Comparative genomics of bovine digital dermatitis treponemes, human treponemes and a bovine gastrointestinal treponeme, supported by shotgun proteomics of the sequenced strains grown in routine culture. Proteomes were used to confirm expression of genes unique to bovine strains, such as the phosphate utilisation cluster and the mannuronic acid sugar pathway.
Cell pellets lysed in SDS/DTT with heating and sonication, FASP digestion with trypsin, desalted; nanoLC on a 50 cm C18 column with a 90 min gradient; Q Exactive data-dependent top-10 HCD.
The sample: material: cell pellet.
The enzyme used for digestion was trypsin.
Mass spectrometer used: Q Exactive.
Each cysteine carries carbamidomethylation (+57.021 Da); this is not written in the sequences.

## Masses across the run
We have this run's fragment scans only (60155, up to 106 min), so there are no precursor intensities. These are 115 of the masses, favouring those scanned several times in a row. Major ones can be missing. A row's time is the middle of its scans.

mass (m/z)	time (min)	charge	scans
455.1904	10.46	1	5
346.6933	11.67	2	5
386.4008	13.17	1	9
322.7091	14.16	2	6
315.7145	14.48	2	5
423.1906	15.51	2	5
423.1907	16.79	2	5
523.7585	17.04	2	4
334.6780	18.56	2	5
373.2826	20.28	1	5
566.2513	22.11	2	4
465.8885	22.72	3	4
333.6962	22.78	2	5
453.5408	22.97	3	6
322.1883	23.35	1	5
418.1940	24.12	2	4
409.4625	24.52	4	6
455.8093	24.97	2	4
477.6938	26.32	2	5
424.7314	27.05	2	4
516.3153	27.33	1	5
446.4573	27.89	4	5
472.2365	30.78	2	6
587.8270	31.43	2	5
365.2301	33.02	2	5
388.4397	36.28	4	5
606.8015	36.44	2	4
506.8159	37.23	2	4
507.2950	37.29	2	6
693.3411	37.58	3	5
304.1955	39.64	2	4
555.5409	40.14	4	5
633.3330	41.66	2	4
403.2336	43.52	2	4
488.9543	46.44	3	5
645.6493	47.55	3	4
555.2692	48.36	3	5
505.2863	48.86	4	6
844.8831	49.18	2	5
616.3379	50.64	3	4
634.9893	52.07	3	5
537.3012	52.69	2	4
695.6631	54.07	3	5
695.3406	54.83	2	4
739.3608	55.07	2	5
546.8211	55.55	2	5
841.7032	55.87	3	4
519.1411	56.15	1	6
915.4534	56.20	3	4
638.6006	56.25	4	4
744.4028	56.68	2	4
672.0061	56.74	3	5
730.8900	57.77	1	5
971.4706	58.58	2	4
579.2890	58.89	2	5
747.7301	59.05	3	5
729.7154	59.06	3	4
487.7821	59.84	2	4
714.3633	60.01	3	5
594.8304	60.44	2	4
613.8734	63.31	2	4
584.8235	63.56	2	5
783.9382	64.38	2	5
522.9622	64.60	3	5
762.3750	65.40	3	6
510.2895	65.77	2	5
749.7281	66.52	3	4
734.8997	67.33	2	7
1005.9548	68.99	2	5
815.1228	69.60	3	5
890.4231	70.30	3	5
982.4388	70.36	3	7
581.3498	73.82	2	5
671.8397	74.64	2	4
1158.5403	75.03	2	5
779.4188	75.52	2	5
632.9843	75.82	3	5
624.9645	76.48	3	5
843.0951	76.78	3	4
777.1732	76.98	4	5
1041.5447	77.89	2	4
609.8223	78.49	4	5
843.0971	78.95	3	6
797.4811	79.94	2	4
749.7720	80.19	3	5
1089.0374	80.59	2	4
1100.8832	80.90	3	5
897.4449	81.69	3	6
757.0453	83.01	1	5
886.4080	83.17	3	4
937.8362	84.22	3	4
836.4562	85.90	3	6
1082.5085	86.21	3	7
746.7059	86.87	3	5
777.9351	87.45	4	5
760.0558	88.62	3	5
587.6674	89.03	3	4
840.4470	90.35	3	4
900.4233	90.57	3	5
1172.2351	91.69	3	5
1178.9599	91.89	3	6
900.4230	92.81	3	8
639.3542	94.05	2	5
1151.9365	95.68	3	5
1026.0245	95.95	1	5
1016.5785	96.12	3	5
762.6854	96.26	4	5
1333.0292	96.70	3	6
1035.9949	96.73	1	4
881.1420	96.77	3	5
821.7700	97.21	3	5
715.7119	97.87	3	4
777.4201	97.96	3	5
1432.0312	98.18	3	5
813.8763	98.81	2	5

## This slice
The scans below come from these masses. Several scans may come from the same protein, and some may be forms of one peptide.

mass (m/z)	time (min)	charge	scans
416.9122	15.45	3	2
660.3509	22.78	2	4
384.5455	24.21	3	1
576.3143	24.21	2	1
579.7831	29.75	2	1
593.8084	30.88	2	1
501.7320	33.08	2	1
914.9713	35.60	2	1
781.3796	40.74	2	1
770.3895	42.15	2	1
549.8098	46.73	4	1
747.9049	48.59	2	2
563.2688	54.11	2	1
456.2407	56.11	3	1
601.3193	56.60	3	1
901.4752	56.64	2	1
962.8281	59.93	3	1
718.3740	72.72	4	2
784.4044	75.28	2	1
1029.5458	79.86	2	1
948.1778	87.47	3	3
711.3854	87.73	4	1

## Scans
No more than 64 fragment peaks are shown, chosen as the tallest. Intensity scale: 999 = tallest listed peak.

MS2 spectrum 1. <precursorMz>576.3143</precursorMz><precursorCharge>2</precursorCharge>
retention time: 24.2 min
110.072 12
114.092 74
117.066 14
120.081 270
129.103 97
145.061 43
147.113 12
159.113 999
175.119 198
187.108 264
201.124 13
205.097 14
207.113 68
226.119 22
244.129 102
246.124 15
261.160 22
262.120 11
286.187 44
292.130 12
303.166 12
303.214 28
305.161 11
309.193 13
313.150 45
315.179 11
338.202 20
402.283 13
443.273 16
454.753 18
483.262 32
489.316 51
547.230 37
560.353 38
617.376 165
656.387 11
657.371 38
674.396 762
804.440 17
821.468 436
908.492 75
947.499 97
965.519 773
Fragment assignments: 117.066 int. GS-CO, 120.081 immonium F, 145.061 int. GS, 159.113 a2, 175.119 y1, 187.108 b2, 205.097 int. FG, 226.119 b3-H2O, 244.129 b3, 262.120 int. FGG, 286.187 y2-NH3, 292.130 int. GSF, 303.214 y2, 309.193 y6++, 313.150 b4-H2O, 402.283 y3, 454.753 y9++, 483.262 y10++, 489.316 y4, 560.353 y5, 617.376 y6, 656.387 y7-H2O, 657.371 y7-NH3, 674.396 y7, 804.440 y8-NH3, 821.468 y8, 908.492 y9, 947.499 y10-H2O, 965.519 y10
Peptide call: SVGSFGGASVKR [0.99]
Source protein: Urocanate reductase (FUT82_06015, A0AAE6ISU1, Treponema phagedenis)

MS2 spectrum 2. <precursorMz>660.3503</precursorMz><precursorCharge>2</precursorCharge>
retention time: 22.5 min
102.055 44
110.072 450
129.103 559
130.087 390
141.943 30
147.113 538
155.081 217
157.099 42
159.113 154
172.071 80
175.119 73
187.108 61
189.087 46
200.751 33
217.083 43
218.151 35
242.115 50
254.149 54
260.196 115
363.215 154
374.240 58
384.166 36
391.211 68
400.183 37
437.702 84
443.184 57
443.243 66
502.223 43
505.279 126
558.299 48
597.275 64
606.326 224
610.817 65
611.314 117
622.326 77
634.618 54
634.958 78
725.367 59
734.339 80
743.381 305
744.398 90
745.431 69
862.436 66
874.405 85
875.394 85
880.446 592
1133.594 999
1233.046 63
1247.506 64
Fragment assignments: 110.072 immonium H, 129.103 y1-H2O, 130.087 y1-NH3, 147.113 y1, 155.081 int. PG, 157.099 int. GV, 159.113 a2, 187.108 b2, 242.115 int. SPG, 254.149 int. PGV, 260.196 y2, 374.240 y4, 391.211 int. PGVH, 505.279 y5, 558.299 y11-H2O++, 606.326 y6, 610.817 y12++, 725.367 y7-H2O, 743.381 y7, 862.436 y8-H2O, 880.446 y8, 1133.594 y11
Peptide call: VSPGVHHTMGGIK [0.99]
Source protein: Urocanate reductase (FUT82_06015, A0AAE6ISU1, Treponema phagedenis)

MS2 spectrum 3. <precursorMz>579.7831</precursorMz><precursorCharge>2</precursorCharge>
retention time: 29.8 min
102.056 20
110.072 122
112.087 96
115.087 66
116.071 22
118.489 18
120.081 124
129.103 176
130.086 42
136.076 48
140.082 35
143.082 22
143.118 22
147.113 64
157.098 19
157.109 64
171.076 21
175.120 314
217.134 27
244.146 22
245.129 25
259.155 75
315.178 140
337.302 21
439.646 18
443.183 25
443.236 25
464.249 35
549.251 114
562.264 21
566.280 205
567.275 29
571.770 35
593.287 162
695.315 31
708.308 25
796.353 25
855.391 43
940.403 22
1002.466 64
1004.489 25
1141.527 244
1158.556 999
Fragment assignments: 102.056 immonium E, 112.087 immonium R-NH3, 120.081 immonium F, 157.109 y1-H2O, 175.120 y1, 464.249 y4, 549.251 b4-NH3, 566.280 b4, 593.287 y5, 695.315 b5, 708.308 y6, 796.353 b6, 855.391 y7, 1002.466 y8, 1158.556 parent
Peptide call: RFFDETSTR [0.99]
Source protein: Urocanate reductase (FUT82_06015, A0AAE6ISU1, Treponema phagedenis)

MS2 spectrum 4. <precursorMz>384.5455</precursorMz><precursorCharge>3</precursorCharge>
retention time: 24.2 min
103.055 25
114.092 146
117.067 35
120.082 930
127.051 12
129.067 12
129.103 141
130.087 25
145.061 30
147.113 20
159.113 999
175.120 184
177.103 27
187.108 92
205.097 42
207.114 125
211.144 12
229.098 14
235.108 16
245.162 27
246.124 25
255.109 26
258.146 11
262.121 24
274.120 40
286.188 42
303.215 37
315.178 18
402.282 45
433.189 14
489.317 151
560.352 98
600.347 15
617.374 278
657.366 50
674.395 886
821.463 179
The same neutral mass as scan 1, at another charge and at about the same time. Recurring here: that scan's y1, y2, y3, y4, y5, y6, y7 and y8.
Fragment assignments: 117.067 int. GS-CO, 120.082 immonium F, 127.051 int. GS-H2O, 129.067 int. GA, 145.061 int. GS, 159.113 a2, 175.120 y1, 177.103 int. FG-CO, 187.108 b2, 205.097 int. FG, 207.114 int. SF-CO, 235.108 int. SF, 245.162 y4++, 258.146 int. ASV, 262.121 int. FGG, 286.188 y2-NH3, 303.215 y2, 402.282 y3, 489.317 y4, 560.352 y5, 600.347 y6-NH3, 617.374 y6, 657.366 y7-NH3, 674.395 y7, 821.463 y8
Peptide call: SVGSFGGASVKR [0.99]
Source protein: Urocanate reductase (FUT82_06015, A0AAE6ISU1, Treponema phagedenis)

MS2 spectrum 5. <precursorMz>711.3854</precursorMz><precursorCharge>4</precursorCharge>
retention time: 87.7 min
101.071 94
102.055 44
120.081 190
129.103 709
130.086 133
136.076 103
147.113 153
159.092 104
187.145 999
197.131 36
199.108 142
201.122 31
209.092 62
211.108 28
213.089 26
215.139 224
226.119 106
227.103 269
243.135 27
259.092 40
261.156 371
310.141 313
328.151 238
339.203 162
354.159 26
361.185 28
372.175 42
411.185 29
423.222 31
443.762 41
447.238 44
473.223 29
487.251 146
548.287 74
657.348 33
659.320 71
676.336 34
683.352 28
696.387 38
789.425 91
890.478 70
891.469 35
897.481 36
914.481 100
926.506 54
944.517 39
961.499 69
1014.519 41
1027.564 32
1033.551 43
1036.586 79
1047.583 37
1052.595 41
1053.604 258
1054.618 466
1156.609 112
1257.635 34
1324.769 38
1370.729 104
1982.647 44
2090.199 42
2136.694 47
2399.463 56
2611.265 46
Fragment assignments: 101.071 immonium Q, 102.055 immonium E, 129.103 y1-H2O, 130.086 y1-NH3, 147.113 y1, 159.092 immonium W, 187.145 a2, 197.131 b2-H2O, 199.108 int. TP, 209.092 int. PE-H2O, 215.139 b2, 227.103 int. PE, 243.135 int. IE, 259.092 int. EE, 261.156 y2, 310.141 int. TPE-H2O, 328.151 int. TPE, 372.175 int. IEE, 447.238 y3, 473.223 b4, 548.287 y4, 657.348 b6, 659.320 y5-NH3, 676.336 y5, 789.425 y6, 890.478 y7, 897.481 b16-NH3++, 914.481 b8, 961.499 y8, 1014.519 y9-H2O, 1027.564 b9, 1156.609 b10, 1370.729 b12
Peptide call: TIEELAKEIEITPETLAATLQTWNK [0.99]
Source protein: Urocanate reductase (FUT82_06015, A0AAE6ISU1, Treponema phagedenis)

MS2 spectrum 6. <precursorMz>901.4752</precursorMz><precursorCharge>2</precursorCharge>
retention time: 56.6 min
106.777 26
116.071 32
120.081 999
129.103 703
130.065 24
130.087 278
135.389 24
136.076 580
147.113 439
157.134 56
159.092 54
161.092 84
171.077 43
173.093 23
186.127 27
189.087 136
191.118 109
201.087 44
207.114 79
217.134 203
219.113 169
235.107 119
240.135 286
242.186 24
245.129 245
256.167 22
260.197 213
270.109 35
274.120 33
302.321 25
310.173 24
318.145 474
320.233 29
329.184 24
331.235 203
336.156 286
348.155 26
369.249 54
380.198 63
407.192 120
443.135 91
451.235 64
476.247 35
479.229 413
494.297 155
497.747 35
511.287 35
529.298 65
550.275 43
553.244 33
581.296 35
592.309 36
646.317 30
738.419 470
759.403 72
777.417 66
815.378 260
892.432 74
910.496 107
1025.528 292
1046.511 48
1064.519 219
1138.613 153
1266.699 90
Fragment assignments: 120.081 immonium F, 129.103 y1-H2O, 130.087 y1-NH3, 136.076 immonium Y, 147.113 y1, 161.092 a2, 171.077 b2-H2O, 173.093 int. TA, 189.087 b2, 191.118 int. FA-CO, 201.087 int. AE, 207.114 int. SF-CO, 217.134 int. PF-CO, 219.113 int. FA, 235.107 int. SF, 242.186 y2-H2O, 245.129 int. PF, 260.197 y2, 318.145 b3-H2O, 329.184 int. AEK, 331.235 y3, 336.156 b3, 348.155 int. FAE, 407.192 b4, 476.247 int. FAEK, 479.229 int. APFY, 494.297 y4, 581.296 b11++, 592.309 int. PFYAI, 646.317 b6-H2O, 738.419 y6, 759.403 b7-H2O, 777.417 b7, 892.432 b8, 910.496 y8, 1025.528 y9, 1046.511 b10-H2O, 1064.519 b10, 1138.613 y10, 1266.699 y11
Peptide call: TSFAEKLDTAPFYAIK [0.99]
Source protein: Urocanate reductase (FUT82_06015, A0AAE6ISU1, Treponema phagedenis)

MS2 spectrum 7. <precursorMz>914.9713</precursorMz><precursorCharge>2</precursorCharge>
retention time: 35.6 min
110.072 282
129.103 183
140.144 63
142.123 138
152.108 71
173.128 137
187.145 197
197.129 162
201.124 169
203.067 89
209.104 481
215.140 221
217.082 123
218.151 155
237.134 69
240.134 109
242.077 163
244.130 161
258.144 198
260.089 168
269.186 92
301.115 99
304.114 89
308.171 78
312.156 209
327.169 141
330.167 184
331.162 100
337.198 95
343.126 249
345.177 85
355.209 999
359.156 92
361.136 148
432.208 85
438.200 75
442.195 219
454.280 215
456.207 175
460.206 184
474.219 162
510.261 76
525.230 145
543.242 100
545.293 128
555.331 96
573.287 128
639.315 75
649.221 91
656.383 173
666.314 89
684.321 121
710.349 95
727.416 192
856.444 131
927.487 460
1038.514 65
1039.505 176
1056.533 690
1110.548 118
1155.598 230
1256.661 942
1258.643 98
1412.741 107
Fragment assignments: 110.072 immonium H, 129.103 y1-H2O, 187.145 a2, 197.129 b2-H2O, 201.124 y2-NH3, 203.067 int. DS, 209.104 int. HA, 215.140 b2, 217.082 int. TD, 218.151 y2, 237.134 int. VH, 240.134 int. GVT-H2O, 242.077 int. DSG-H2O, 244.130 int. SGV, 258.144 int. GVT, 260.089 int. DSG, 304.114 int. TDS, 308.171 int. VHA, 312.156 b3-H2O, 330.167 b3, 337.198 y3-H2O, 345.177 int. SGVT, 355.209 y3, 359.156 int. DSGV, 361.136 int. TDSG, 454.280 y4, 456.207 b5-H2O, 474.219 b5, 545.293 a6, 555.331 y5, 573.287 b6, 656.383 y6, 727.416 y7, 856.444 y8, 927.487 y9, 1038.514 y10-H2O, 1039.505 y10-NH3, 1056.533 y10, 1155.598 y11, 1256.661 y12, 1412.741 y14
Peptide call: LTDSGVTVEAEATTVHAK [0.99]
Source protein: Urocanate reductase (FUT82_06015, A0AAE6ISU1, Treponema phagedenis)

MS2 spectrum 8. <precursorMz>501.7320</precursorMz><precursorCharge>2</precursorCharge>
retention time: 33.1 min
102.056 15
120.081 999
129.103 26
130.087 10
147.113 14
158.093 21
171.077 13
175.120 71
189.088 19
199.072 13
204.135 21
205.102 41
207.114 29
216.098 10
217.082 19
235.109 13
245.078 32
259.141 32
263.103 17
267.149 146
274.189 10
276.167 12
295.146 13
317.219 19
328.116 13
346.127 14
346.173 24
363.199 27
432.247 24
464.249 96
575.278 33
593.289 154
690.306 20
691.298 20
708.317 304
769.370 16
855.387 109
Compared with scan 3, this peptide measures about 156.10 Da lighter. The peaks in common include scan 3's y1, y4, y5, y6 and y7.
Fragment assignments: 102.056 immonium E, 120.081 immonium F, 158.093 y1-NH3, 171.077 int. TS-H2O, 175.120 y1, 189.088 int. TS, 217.082 int. DE-CO, 235.109 int. FD-CO, 245.078 int. DE, 259.141 y2-NH3, 263.103 int. FD, 267.149 a2, 276.167 y2, 295.146 b2, 328.116 int. DET-H2O, 346.127 int. DET, 346.173 y3-NH3, 363.199 y3, 464.249 y4, 575.278 y5-H2O, 593.289 y5, 690.306 y6-H2O, 691.298 y6-NH3, 708.317 y6, 855.387 y7
Peptide call: FFDETSTR [0.99]
Source protein: Urocanate reductase (FUT82_06015, A0AAE6ISU1, Treponema phagedenis)

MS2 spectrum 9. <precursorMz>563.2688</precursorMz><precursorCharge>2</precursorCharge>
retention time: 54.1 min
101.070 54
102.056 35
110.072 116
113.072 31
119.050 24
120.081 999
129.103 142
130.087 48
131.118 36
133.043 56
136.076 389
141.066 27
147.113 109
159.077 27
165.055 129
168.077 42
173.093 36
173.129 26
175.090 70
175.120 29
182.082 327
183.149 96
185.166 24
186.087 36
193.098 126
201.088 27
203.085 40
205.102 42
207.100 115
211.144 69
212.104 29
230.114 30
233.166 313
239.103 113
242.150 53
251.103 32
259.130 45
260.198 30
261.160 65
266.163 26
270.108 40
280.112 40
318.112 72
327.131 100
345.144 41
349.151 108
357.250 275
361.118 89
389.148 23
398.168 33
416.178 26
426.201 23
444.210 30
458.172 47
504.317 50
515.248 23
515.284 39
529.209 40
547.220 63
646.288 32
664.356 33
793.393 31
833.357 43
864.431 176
Fragment assignments: 101.070 immonium Q, 136.076 immonium Y, 175.090 a2, 182.082 y1, 203.085 b2, 212.104 int. ASA-H2O, 230.114 int. ASA, 239.103 y2, 318.112 b3, 345.144 int. ADAS, 349.151 y3-H2O, 389.148 b4, 458.172 b5-H2O, 529.209 b6-H2O, 547.220 b6, 646.288 b7
Peptide call: MADASAVIQGY [0.99]
Source protein: Urocanate reductase (FUT82_06015, A0AAE6ISU1, Treponema phagedenis)

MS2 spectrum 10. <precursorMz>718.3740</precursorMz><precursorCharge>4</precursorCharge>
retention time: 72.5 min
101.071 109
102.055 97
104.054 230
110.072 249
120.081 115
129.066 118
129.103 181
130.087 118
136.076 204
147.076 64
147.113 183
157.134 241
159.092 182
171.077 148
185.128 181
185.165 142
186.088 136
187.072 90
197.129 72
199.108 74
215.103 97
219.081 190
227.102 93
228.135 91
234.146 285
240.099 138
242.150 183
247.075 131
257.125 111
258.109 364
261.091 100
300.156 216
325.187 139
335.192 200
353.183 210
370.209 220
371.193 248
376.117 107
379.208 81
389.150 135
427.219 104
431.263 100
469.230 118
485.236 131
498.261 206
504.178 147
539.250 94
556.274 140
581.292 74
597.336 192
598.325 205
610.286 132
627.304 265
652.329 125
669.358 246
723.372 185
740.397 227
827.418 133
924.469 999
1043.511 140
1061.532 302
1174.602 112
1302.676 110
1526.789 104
Fragment assignments: 101.071 immonium Q, 102.055 immonium E, 104.054 immonium M, 110.072 immonium H, 129.103 y1-H2O, 130.087 y1-NH3, 136.076 immonium Y, 147.113 y1, 157.134 a2, 159.092 y3-H2O++, 185.128 b2, 186.088 int. NA, 187.072 int. AD, 199.108 int. PT, 215.103 int. VD, 219.081 int. DM-CO, 228.135 int. LN, 234.146 y2, 240.099 int. EQ-H2O, 242.150 int. QI, 247.075 int. DM, 257.125 int. NAA, 258.109 int. EQ, 261.091 int. ME, 300.156 b3, 335.192 y3, 353.183 b4-H2O, 370.209 int. QIQ, 371.193 b4, 376.117 int. DME, 379.208 int. QIH, 389.150 int. MEQ, 427.219 int. PTVE, 498.261 y4, 504.178 int. DMEQ, 581.292 b6-NH3, 598.325 b6, 627.304 y5, 652.329 b7-NH3, 669.358 b7, 723.372 b8-NH3, 740.397 b8, 827.418 y7, 924.469 y8, 1043.511 y9-H2O, 1061.532 y9, 1174.602 y10, 1302.676 y11, 1526.789 y13-NH3
Peptide call: IADALNAALVDMEQIQIHPTVEYTSK [0.99]
Source protein: Urocanate reductase (FUT82_06015, A0AAE6ISU1, Treponema phagedenis)

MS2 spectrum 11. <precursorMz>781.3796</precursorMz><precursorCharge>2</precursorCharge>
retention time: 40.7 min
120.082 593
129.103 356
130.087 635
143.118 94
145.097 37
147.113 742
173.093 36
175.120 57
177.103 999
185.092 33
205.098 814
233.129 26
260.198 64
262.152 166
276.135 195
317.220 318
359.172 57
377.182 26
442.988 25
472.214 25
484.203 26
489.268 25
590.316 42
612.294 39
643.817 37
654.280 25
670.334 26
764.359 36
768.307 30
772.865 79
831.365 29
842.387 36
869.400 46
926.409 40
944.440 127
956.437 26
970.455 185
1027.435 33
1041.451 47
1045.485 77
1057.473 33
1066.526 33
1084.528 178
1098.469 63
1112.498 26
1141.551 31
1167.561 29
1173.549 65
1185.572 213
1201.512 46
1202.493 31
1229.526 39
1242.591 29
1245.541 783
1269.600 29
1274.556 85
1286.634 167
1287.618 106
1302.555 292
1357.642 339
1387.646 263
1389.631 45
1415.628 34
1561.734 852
Fragment assignments: 120.082 immonium F, 129.103 y1-H2O, 130.087 y1-NH3, 145.097 int. AT-CO, 147.113 y1, 173.093 int. AT, 177.103 a2, 205.098 b2, 260.198 y2, 276.135 b3, 317.220 y3, 359.172 b4-H2O, 377.182 b4, 612.294 y6, 643.817 y13++, 670.334 y14-H2O++, 772.865 parent-NH3++, 1066.526 y11-H2O, 1084.528 y11, 1167.561 y12-H2O, 1185.572 y12, 1245.541 b13, 1269.600 y13-NH3, 1286.634 y13, 1302.555 b14, 1357.642 y14, 1387.646 a15, 1415.628 b15
Peptide call: GFATTNTSGITGDGIK plus a sodium ion in place of a proton (+21.982 Da), site not determined [0.90]
Source protein: Urocanate reductase (FUT82_06015, A0AAE6ISU1, Treponema phagedenis)

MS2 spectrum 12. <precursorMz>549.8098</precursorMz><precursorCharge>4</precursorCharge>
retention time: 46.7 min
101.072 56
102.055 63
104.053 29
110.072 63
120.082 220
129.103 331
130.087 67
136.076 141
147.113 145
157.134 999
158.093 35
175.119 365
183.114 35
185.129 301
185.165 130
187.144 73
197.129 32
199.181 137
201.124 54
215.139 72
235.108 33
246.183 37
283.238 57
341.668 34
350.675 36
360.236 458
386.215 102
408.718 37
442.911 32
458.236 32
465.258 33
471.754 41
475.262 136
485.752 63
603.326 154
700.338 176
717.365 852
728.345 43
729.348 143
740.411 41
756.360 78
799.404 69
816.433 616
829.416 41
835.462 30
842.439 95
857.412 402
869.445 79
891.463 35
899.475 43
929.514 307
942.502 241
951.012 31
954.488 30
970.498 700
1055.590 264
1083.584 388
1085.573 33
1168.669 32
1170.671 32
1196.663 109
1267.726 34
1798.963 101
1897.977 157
Fragment assignments: 101.072 immonium Q, 102.055 immonium E, 157.134 a2, 158.093 y1-NH3, 175.119 y1, 185.129 b2, 187.144 int. IT-CO, 197.129 int. IT-H2O, 215.139 int. IT, 350.675 y6-NH3++, 360.236 y3, 408.718 y7++, 458.236 y4-NH3, 465.258 y8++, 475.262 y4, 603.326 y5, 700.338 y6-NH3, 717.365 y6, 799.404 y7-NH3, 816.433 y7, 899.475 y17++, 929.514 y8, 1055.590 a11, 1083.584 b11, 1170.671 y11
Peptide call: ALITEGLRGDGAILVNQDGKR [0.99]
Source protein: Urocanate reductase (FUT82_06015, A0AAE6ISU1, Treponema phagedenis)

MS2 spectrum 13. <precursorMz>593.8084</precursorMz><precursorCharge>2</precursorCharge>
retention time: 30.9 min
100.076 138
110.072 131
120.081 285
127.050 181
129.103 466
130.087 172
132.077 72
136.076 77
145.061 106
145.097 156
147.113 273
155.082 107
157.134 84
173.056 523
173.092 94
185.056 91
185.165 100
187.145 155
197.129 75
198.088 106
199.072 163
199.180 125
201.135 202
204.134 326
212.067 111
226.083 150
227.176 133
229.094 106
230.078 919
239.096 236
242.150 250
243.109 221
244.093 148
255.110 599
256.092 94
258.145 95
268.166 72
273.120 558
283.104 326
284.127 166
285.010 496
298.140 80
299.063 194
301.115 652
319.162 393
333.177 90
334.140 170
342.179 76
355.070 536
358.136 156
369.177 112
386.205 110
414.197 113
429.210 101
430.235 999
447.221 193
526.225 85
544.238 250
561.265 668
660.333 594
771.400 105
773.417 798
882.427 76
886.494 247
Fragment assignments: 129.103 y1-H2O, 130.087 y1-NH3, 145.061 a2, 147.113 y1, 173.056 b2, 199.180 int. IL-CO, 204.134 y2, 212.067 b3-H2O, 227.176 int. IL, 230.078 b3, 242.150 int. GAI, 243.109 int. NQ, 244.093 int. QD, 273.120 a4, 283.104 b4-H2O, 301.115 b4, 319.162 y3, 342.179 int. VNQ, 358.136 int. NQD, 386.205 a5, 414.197 b5, 429.210 y4-H2O, 447.221 y4, 544.238 y5-NH3, 561.265 y5, 660.333 y6, 773.417 y7, 886.494 y8
Peptide call: GDGAILVNQDGK [0.99]
Source protein: Urocanate reductase (FUT82_06015, A0AAE6ISU1, Treponema phagedenis)

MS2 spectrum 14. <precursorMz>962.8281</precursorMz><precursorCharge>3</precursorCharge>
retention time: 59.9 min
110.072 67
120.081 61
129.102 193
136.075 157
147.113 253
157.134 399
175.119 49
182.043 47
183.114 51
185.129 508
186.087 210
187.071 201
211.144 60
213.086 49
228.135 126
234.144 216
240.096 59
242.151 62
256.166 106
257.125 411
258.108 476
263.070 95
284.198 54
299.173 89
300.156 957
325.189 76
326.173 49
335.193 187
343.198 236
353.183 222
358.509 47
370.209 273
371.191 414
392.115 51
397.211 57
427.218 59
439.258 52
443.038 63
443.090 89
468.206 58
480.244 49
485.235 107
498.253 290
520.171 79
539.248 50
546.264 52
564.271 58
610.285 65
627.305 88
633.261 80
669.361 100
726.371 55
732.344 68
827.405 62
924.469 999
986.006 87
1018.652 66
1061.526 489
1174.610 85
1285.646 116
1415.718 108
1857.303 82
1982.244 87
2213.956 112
Against scan 10, this peptide measures about 16.00 Da heavier. The peaks in common include that scan's y2, y3, y4, y5, y7, y8, y9 and y10.
Fragment assignments: 110.072 immonium H, 129.102 y1-H2O, 136.075 immonium Y, 147.113 y1, 157.134 a2, 185.129 b2, 186.087 int. NA, 187.071 int. AD, 228.135 int. LN, 234.144 y2, 240.096 int. EQ-H2O, 242.151 int. QI, 256.166 int. AAL, 257.125 int. NAA, 258.108 int. EQ, 263.070 int. DM(+15.99), 284.198 int. ALV, 299.173 int. ALN, 300.156 b3, 335.193 y3, 343.198 a4, 353.183 b4-H2O, 370.209 int. QIQ, 371.191 b4, 392.115 int. DM(+15.99)E, 427.218 int. PTVE, 480.244 y4-H2O, 498.253 y4, 520.171 int. DM(+15.99)EQ, 627.305 y5, 669.361 b7, 726.371 y6, 827.405 y7, 924.469 y8, 1061.526 y9, 1174.610 y10, 1285.646 y11-NH3
Peptide call: IADALNAALVDM(+15.99)EQIQIHPTVEYTSK [0.99]
Source protein: Urocanate reductase (FUT82_06015, A0AAE6ISU1, Treponema phagedenis)

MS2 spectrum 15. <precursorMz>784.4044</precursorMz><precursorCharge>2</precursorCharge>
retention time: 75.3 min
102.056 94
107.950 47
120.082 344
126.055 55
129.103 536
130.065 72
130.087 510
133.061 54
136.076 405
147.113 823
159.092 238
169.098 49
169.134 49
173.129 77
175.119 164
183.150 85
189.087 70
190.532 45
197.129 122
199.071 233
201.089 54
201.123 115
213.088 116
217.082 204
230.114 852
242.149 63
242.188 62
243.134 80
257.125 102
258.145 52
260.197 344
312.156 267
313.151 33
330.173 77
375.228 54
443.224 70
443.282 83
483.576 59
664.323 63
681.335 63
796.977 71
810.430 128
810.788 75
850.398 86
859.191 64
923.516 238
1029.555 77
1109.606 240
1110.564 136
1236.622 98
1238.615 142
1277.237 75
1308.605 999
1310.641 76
Fragment assignments: 102.056 a1, 129.103 y1-H2O, 130.087 y1-NH3, 147.113 y1, 159.092 immonium W, 173.129 int. SL-CO, 189.087 a2, 199.071 b2-H2O, 201.123 int. SL, 217.082 b2, 242.149 int. IGA, 242.188 y2-H2O, 243.134 int. LE, 260.197 y2, 312.156 b3-H2O, 810.430 y8, 923.516 y9, 1109.606 y10, 1308.605 b12
Peptide call: ESLEWLATIGADLK with a sodium ion in place of a proton (+21.982 Da) (unlocalised) [0.90]
Source protein: Urocanate reductase (FUT82_06015, A0AAE6ISU1, Treponema phagedenis)

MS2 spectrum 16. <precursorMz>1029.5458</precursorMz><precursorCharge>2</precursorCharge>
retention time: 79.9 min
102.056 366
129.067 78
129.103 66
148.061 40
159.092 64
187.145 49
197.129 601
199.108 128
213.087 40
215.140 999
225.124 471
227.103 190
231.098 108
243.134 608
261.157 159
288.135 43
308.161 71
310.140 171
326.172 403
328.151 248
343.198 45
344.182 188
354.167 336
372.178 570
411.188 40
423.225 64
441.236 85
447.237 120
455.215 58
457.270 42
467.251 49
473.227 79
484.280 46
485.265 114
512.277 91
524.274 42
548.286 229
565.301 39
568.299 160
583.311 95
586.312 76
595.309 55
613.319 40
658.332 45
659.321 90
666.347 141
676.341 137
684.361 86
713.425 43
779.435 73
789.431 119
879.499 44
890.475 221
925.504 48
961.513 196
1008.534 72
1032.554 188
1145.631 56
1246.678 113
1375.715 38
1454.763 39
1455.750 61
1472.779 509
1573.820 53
Relative to scan 5, this peptide measures about 784.44 Da lighter. Shared peaks include that scan's y2, y3, y4, y5, y6, y7 and y8. Moved by the same mass: scan 5's b9 to 243.134 (b2 here), b10 to 372.178 (b3 here).
Fragment assignments: 102.056 a1, 129.103 y1-H2O, 159.092 immonium W, 199.108 int. TP, 213.087 int. ET-H2O, 215.140 a2, 225.124 b2-H2O, 227.103 int. PE, 231.098 int. ET, 243.134 b2, 261.157 y2, 288.135 int. TW, 310.140 int. TPE-H2O, 328.151 int. TPE, 343.198 int. TLQ, 344.182 a3, 354.167 b3-H2O, 372.178 b3, 441.236 int. EITP, 447.237 y3, 457.270 a4, 467.251 b4-H2O, 485.265 b4, 548.286 y4, 568.299 b5-H2O, 583.311 int. PETLAA, 586.312 b5, 658.332 y5-H2O, 659.321 y5-NH3, 676.341 y5, 789.431 y6, 890.475 y7, 961.513 y8, 1008.534 b9-H2O, 1032.554 y9, 1145.631 y10, 1246.678 y11, 1375.715 y12, 1454.763 y13-H2O, 1455.750 y13-NH3, 1472.779 y13, 1573.820 y14
Peptide call: EIEITPETLAATLQTWNK [0.99]
Source protein: Urocanate reductase (FUT82_06015, A0AAE6ISU1, Treponema phagedenis)

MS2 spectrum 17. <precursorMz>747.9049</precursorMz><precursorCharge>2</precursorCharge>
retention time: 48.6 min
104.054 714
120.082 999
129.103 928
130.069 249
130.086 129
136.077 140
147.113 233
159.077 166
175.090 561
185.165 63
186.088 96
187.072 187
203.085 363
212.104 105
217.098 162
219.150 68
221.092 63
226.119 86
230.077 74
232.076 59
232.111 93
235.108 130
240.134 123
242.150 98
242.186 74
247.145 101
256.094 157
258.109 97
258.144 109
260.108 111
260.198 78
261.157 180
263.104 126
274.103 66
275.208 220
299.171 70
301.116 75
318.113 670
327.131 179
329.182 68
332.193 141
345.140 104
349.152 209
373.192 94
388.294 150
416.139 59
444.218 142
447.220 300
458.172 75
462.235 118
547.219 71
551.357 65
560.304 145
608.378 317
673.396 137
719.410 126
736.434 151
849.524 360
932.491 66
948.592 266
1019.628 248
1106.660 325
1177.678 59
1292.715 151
Relative to scan 9, the neutral mass is about 369.27 Da heavier. Shared peaks include that scan's b2, b3 and b6. Shifted by that mass: that scan's y1 to 551.357 (y4 here), y2 to 608.378 (y5 here).
Fragment assignments: 104.054 immonium M, 129.103 y1-H2O, 130.086 y1-NH3, 136.077 immonium Y, 147.113 y1, 159.077 int. AS, 175.090 a2, 186.088 int. QG, 187.072 int. AD, 203.085 b2, 221.092 int. GY, 240.134 int. SAV-H2O, 242.150 int. IQ, 242.186 int. IK, 256.094 int. DAS-H2O, 258.109 int. ADA, 258.144 int. SAV, 274.103 int. DAS, 275.208 y2, 299.171 int. IQG, 318.113 b3, 329.182 int. ASAV, 345.140 int. ADAS, 349.152 int. QGY, 388.294 y3, 458.172 b5-H2O, 462.235 int. IQGY, 547.219 b6, 551.357 y4, 608.378 y5, 719.410 y6-NH3, 736.434 y6, 849.524 y7, 948.592 y8, 1019.628 y9, 1106.660 y10, 1292.715 y12
Peptide call: MADASAVIQGYIKK [0.99]
Source protein: Urocanate reductase (FUT82_06015, A0AAE6ISU1, Treponema phagedenis)
Probable co-eluting peptide: FDDNACVLIDANK, 2+, precursor 747.85. Ions: 261.157 y2, 263.104 b2, 332.193 y3, 447.220 y4, 560.304 y5, 932.491 y8

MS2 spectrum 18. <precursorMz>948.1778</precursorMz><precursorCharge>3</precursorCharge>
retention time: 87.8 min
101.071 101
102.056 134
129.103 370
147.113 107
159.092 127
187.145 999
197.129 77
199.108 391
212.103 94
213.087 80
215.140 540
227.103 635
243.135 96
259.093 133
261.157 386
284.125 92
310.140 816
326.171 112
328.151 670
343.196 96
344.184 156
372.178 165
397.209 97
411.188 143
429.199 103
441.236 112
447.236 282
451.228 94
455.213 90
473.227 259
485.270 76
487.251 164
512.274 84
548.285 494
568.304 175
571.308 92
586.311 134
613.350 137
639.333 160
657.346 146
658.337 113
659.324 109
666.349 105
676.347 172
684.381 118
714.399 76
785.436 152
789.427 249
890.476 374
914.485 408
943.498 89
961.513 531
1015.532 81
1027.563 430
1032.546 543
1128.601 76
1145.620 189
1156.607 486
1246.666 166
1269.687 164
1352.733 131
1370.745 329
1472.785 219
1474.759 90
The same neutral mass as scan 5, in a different charge state and at about the same time. Recurring here: that scan's y1, y2, y3, y4, y5, y6, y7 and y8.
Fragment assignments: 101.071 immonium Q, 102.056 immonium E, 129.103 y1-H2O, 147.113 y1, 159.092 immonium W, 187.145 a2, 197.129 b2-H2O, 199.108 int. TP, 215.140 b2, 227.103 int. PE, 243.135 int. IE, 259.093 int. EE, 261.157 y2, 310.140 int. TPE-H2O, 326.171 b3-H2O, 328.151 int. TPE, 343.196 int. TLQ, 344.184 b3, 372.178 int. IEE, 429.199 int. TPET, 441.236 int. EITP, 447.236 y3, 455.213 b4-H2O, 473.227 b4, 512.274 int. PETLA, 548.285 y4, 568.304 b5-H2O, 586.311 b5, 639.333 b6-H2O, 657.346 b6, 658.337 y5-H2O, 659.324 y5-NH3, 676.347 y5, 785.436 b7, 789.427 y6, 890.476 y7, 914.485 b8, 943.498 y8-H2O, 961.513 y8, 1015.532 y9-NH3, 1027.563 b9, 1032.546 y9, 1128.601 y10-NH3, 1145.620 y10, 1156.607 b10, 1246.666 y11, 1269.687 b11, 1352.733 b12-H2O, 1370.745 b12, 1472.785 y13
Peptide call: TIEELAKEIEITPETLAATLQTWNK [0.99]
Source protein: Urocanate reductase (FUT82_06015, A0AAE6ISU1, Treponema phagedenis)

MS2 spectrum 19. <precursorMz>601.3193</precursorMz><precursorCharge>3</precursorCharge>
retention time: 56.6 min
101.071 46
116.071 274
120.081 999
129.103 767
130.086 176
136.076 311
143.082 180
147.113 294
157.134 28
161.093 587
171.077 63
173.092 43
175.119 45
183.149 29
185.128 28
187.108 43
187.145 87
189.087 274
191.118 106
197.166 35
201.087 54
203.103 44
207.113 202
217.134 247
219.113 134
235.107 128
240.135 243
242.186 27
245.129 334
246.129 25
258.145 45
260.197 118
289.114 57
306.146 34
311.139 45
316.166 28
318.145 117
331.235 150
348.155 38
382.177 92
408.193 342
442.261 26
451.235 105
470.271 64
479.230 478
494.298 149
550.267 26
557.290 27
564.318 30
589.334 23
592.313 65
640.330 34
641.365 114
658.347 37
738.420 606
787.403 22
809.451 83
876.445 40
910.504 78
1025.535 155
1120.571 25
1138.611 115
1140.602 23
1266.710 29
The same neutral mass as scan 6, in a different charge state and at about the same time. Recurring here: scan 6's y2, y3, y4, y6, y8, y9, y10 and y11.
Fragment assignments: 120.081 immonium F, 129.103 y1-H2O, 130.086 y1-NH3, 136.076 immonium Y, 147.113 y1, 157.134 int. AI-CO, 161.093 a2, 171.077 b2-H2O, 173.092 int. TA, 185.128 int. AI, 189.087 b2, 191.118 int. FA-CO, 201.087 int. AE, 207.113 int. SF-CO, 217.134 int. PF-CO, 219.113 int. FA, 235.107 int. SF, 240.135 int. EK-H2O, 242.186 y2-H2O, 245.129 int. PF, 258.145 int. EK, 260.197 y2, 306.146 int. SFA, 311.139 int. FY, 316.166 int. APF, 318.145 b3-H2O, 331.235 y3, 348.155 int. FAE, 382.177 int. FYA, 408.193 int. PFY, 479.230 int. APFY, 494.298 y4, 592.313 int. PFYAI, 641.365 y5, 738.420 y6, 809.451 y7, 910.504 y8, 1025.535 y9, 1138.611 y10, 1266.710 y11
Peptide call: TSFAEKLDTAPFYAIK [0.99]
Source protein: Urocanate reductase (FUT82_06015, A0AAE6ISU1, Treponema phagedenis)

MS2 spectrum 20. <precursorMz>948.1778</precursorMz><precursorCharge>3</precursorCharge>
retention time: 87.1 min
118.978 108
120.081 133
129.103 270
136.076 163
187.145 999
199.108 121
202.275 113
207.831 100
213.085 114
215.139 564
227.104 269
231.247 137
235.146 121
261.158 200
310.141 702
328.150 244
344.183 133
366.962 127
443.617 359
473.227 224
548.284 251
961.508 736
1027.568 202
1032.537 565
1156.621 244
The same precursor as scan 18. The peaks in common include that scan's b3, b4, b9, b10, y2, y4, y8 and y9.
Fragment assignments: 129.103 y1-H2O, 187.145 a2, 199.108 int. TP, 215.139 b2, 227.104 int. PE, 261.158 y2, 310.141 int. TPE-H2O, 328.150 int. TPE, 344.183 b3, 473.227 b4, 548.284 y4, 961.508 y8, 1027.568 b9, 1032.537 y9, 1156.621 b10
Peptide call: TIEELAKEIEITPETLAATLQTWNK [0.90]
Source protein: Urocanate reductase (FUT82_06015, A0AAE6ISU1, Treponema phagedenis)

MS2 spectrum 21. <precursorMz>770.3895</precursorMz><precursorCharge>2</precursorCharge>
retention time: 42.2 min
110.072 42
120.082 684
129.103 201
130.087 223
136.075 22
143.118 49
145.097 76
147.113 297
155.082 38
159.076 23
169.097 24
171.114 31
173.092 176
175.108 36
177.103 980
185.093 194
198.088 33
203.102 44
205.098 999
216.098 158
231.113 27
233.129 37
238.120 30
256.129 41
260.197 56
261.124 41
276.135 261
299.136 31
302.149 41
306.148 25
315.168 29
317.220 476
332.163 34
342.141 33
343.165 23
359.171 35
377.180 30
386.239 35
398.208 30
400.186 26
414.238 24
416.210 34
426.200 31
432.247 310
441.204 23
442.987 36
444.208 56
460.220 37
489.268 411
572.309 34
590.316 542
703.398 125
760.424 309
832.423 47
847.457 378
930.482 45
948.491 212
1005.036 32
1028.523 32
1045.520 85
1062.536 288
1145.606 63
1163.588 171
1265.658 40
Against scan 11, this peptide measures about 21.98 Da lighter. Shared peaks include that scan's b2, b3, b4, y1, y2 and y3. Moved by the same mass: that scan's y6 to 590.316, y11 to 1062.536, y12 to 1163.588.
Fragment assignments: 120.082 immonium F, 129.103 y1-H2O, 130.087 y1-NH3, 143.118 int. GI-CO, 145.097 int. AT-CO, 147.113 y1, 155.082 int. AT-H2O, 159.076 int. TG, 171.114 int. GI, 173.092 int. AT, 175.108 int. TT-CO, 177.103 a2, 185.093 int. TT-H2O, 198.088 int. TN-H2O, 203.102 int. TT, 205.098 b2, 216.098 int. TN, 260.197 y2, 276.135 b3, 317.220 y3, 343.165 int. GDGI, 359.171 b4-H2O, 377.180 b4, 414.238 y4-H2O, 432.247 y4, 460.220 b5-H2O, 489.268 y5, 572.309 y6-H2O, 590.316 y6, 703.398 y7, 760.424 y8, 847.457 y9, 930.482 y10-H2O, 948.491 y10, 1045.520 y11-NH3, 1062.536 y11, 1163.588 y12
Peptide call: GFATTNTSGITGDGIK [0.99]
Source protein: Urocanate reductase (FUT82_06015, A0AAE6ISU1, Treponema phagedenis)

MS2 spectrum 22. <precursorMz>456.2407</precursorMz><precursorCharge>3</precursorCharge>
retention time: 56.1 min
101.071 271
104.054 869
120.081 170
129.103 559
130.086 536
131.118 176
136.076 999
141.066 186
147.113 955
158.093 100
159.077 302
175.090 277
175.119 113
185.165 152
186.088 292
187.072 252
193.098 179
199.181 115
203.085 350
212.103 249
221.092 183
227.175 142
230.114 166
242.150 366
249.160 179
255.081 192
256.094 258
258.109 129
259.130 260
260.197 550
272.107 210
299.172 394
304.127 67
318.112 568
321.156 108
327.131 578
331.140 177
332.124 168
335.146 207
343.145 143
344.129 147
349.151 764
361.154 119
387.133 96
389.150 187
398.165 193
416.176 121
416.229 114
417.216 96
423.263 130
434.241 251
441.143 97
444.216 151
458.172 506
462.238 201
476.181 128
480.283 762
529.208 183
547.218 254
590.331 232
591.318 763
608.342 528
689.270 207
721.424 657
Compared with scan 17, the neutral mass is about 128.09 Da lighter. Recurring here: that scan's b2, b3, b6 and y1. Moved by the same mass: scan 17's y3 to 260.197 (y2 here), y4 to 423.263 (y3 here), y5 to 480.283 (y4 here), y6 to 608.342 (y5 here), y7 to 721.424 (y6 here).
Fragment assignments: 101.071 immonium Q, 104.054 immonium M, 129.103 y1-H2O, 130.086 y1-NH3, 136.076 immonium Y, 141.066 int. AS-H2O, 147.113 y1, 158.093 int. QG-CO, 159.077 int. AS, 175.090 a2, 186.088 int. QG, 187.072 int. AD, 193.098 int. GY-CO, 203.085 b2, 212.103 int. ASA-H2O, 221.092 int. GY, 230.114 int. ASA, 242.150 int. IQ, 258.109 int. ADA, 260.197 y2, 299.172 int. IQG, 318.112 b3, 349.151 int. QGY, 361.154 a4, 389.150 b4, 423.263 y3, 458.172 b5-H2O, 462.238 int. IQGY, 476.181 b5, 480.283 y4, 529.208 b6-H2O, 547.218 b6, 591.318 y5-NH3, 608.342 y5, 721.424 y6
Peptide call: MADASAVIQGYIK [0.99]
Source protein: Urocanate reductase (FUT82_06015, A0AAE6ISU1, Treponema phagedenis)

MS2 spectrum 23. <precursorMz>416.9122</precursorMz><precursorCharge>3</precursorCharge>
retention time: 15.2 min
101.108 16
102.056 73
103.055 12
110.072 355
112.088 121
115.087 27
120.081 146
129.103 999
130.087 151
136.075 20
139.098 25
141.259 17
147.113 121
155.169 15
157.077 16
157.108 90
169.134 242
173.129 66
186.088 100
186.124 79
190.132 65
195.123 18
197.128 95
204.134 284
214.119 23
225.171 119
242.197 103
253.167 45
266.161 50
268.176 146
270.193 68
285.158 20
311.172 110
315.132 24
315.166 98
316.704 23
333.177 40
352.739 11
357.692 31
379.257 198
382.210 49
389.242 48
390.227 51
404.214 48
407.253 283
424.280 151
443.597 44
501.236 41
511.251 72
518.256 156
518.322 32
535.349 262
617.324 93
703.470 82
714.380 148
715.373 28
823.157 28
Fragment assignments: 101.108 immonium K, 102.056 immonium E, 110.072 immonium H, 112.088 immonium R-NH3, 129.103 y1-H2O, 130.087 y1-NH3, 147.113 y1, 169.134 int. PV-CO, 186.088 int. NA, 186.124 y2-H2O, 195.123 b3-H2O++, 197.128 int. PV, 204.134 y2, 214.119 int. VN, 242.197 a2, 253.167 b2-NH3, 266.161 int. HK, 268.176 b4++, 270.193 b2, 285.158 int. VNA, 311.172 int. PVN, 315.132 int. NAE, 315.166 y3-H2O, 316.704 b5++, 333.177 y3, 357.692 y7++, 379.257 a3, 382.210 int. PVNA, 389.242 b3-H2O, 390.227 b3-NH3, 404.214 y4, 407.253 b3, 501.236 y5-NH3, 511.251 int. PVNAE, 518.256 y5, 518.322 b4-NH3, 535.349 b4, 617.324 y6, 714.380 y7
Peptide call: RIHKPVNAEGK [0.99]
Source protein: Urocanate reductase (FUT82_06015, A0AAE6ISU1, Treponema phagedenis)

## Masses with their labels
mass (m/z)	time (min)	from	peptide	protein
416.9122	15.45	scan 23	RIHKPVNAEGK	Urocanate reductase (A0AAE6ISU1)
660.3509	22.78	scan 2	VSPGVHHTMGGIK	Urocanate reductase (A0AAE6ISU1)
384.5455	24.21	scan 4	SVGSFGGASVKR	Urocanate reductase (A0AAE6ISU1)
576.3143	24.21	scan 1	SVGSFGGASVKR	Urocanate reductase (A0AAE6ISU1)
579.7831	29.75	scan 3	RFFDETSTR	Urocanate reductase (A0AAE6ISU1)
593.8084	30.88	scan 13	GDGAILVNQDGK	Urocanate reductase (A0AAE6ISU1)
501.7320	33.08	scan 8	FFDETSTR	Urocanate reductase (A0AAE6ISU1)
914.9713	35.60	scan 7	LTDSGVTVEAEATTVHAK	Urocanate reductase (A0AAE6ISU1)
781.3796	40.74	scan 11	GFATTNTSGITGDGIK plus a sodium ion in place of a proton (+21.982 Da), site not determined	Urocanate reductase (A0AAE6ISU1)
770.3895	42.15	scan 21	GFATTNTSGITGDGIK	Urocanate reductase (A0AAE6ISU1)
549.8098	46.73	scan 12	ALITEGLRGDGAILVNQDGKR	Urocanate reductase (A0AAE6ISU1)
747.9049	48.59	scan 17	MADASAVIQGYIKK	Urocanate reductase (A0AAE6ISU1)
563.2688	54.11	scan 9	MADASAVIQGY	Urocanate reductase (A0AAE6ISU1)
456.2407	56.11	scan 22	MADASAVIQGYIK	Urocanate reductase (A0AAE6ISU1)
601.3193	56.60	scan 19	TSFAEKLDTAPFYAIK	Urocanate reductase (A0AAE6ISU1)
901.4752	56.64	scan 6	TSFAEKLDTAPFYAIK	Urocanate reductase (A0AAE6ISU1)
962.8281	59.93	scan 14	IADALNAALVDM(+15.99)EQIQIHPTVEYTSK	Urocanate reductase (A0AAE6ISU1)
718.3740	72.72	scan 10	IADALNAALVDMEQIQIHPTVEYTSK	Urocanate reductase (A0AAE6ISU1)
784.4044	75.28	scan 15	ESLEWLATIGADLK with a sodium ion in place of a proton (+21.982 Da); the site is not settled	Urocanate reductase (A0AAE6ISU1)
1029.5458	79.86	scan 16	EIEITPETLAATLQTWNK	Urocanate reductase (A0AAE6ISU1)
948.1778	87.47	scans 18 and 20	TIEELAKEIEITPETLAATLQTWNK	Urocanate reductase (A0AAE6ISU1)
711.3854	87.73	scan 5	TIEELAKEIEITPETLAATLQTWNK	Urocanate reductase (A0AAE6ISU1)

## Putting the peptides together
- Scans 1, 2, 3, 4, 5, 6, 7, 8, 9, 10, 11, 12, 13, 14, 15, 16, 17, 18, 19, 20, 21, 22 and 23: 17 peptides of Urocanate reductase (FUT82_06015, A0AAE6ISU1, Treponema phagedenis). These scans cover residues 264-299, 333-350, 375-445, 468-481, 489-513 and 526-554 of its 613 residues.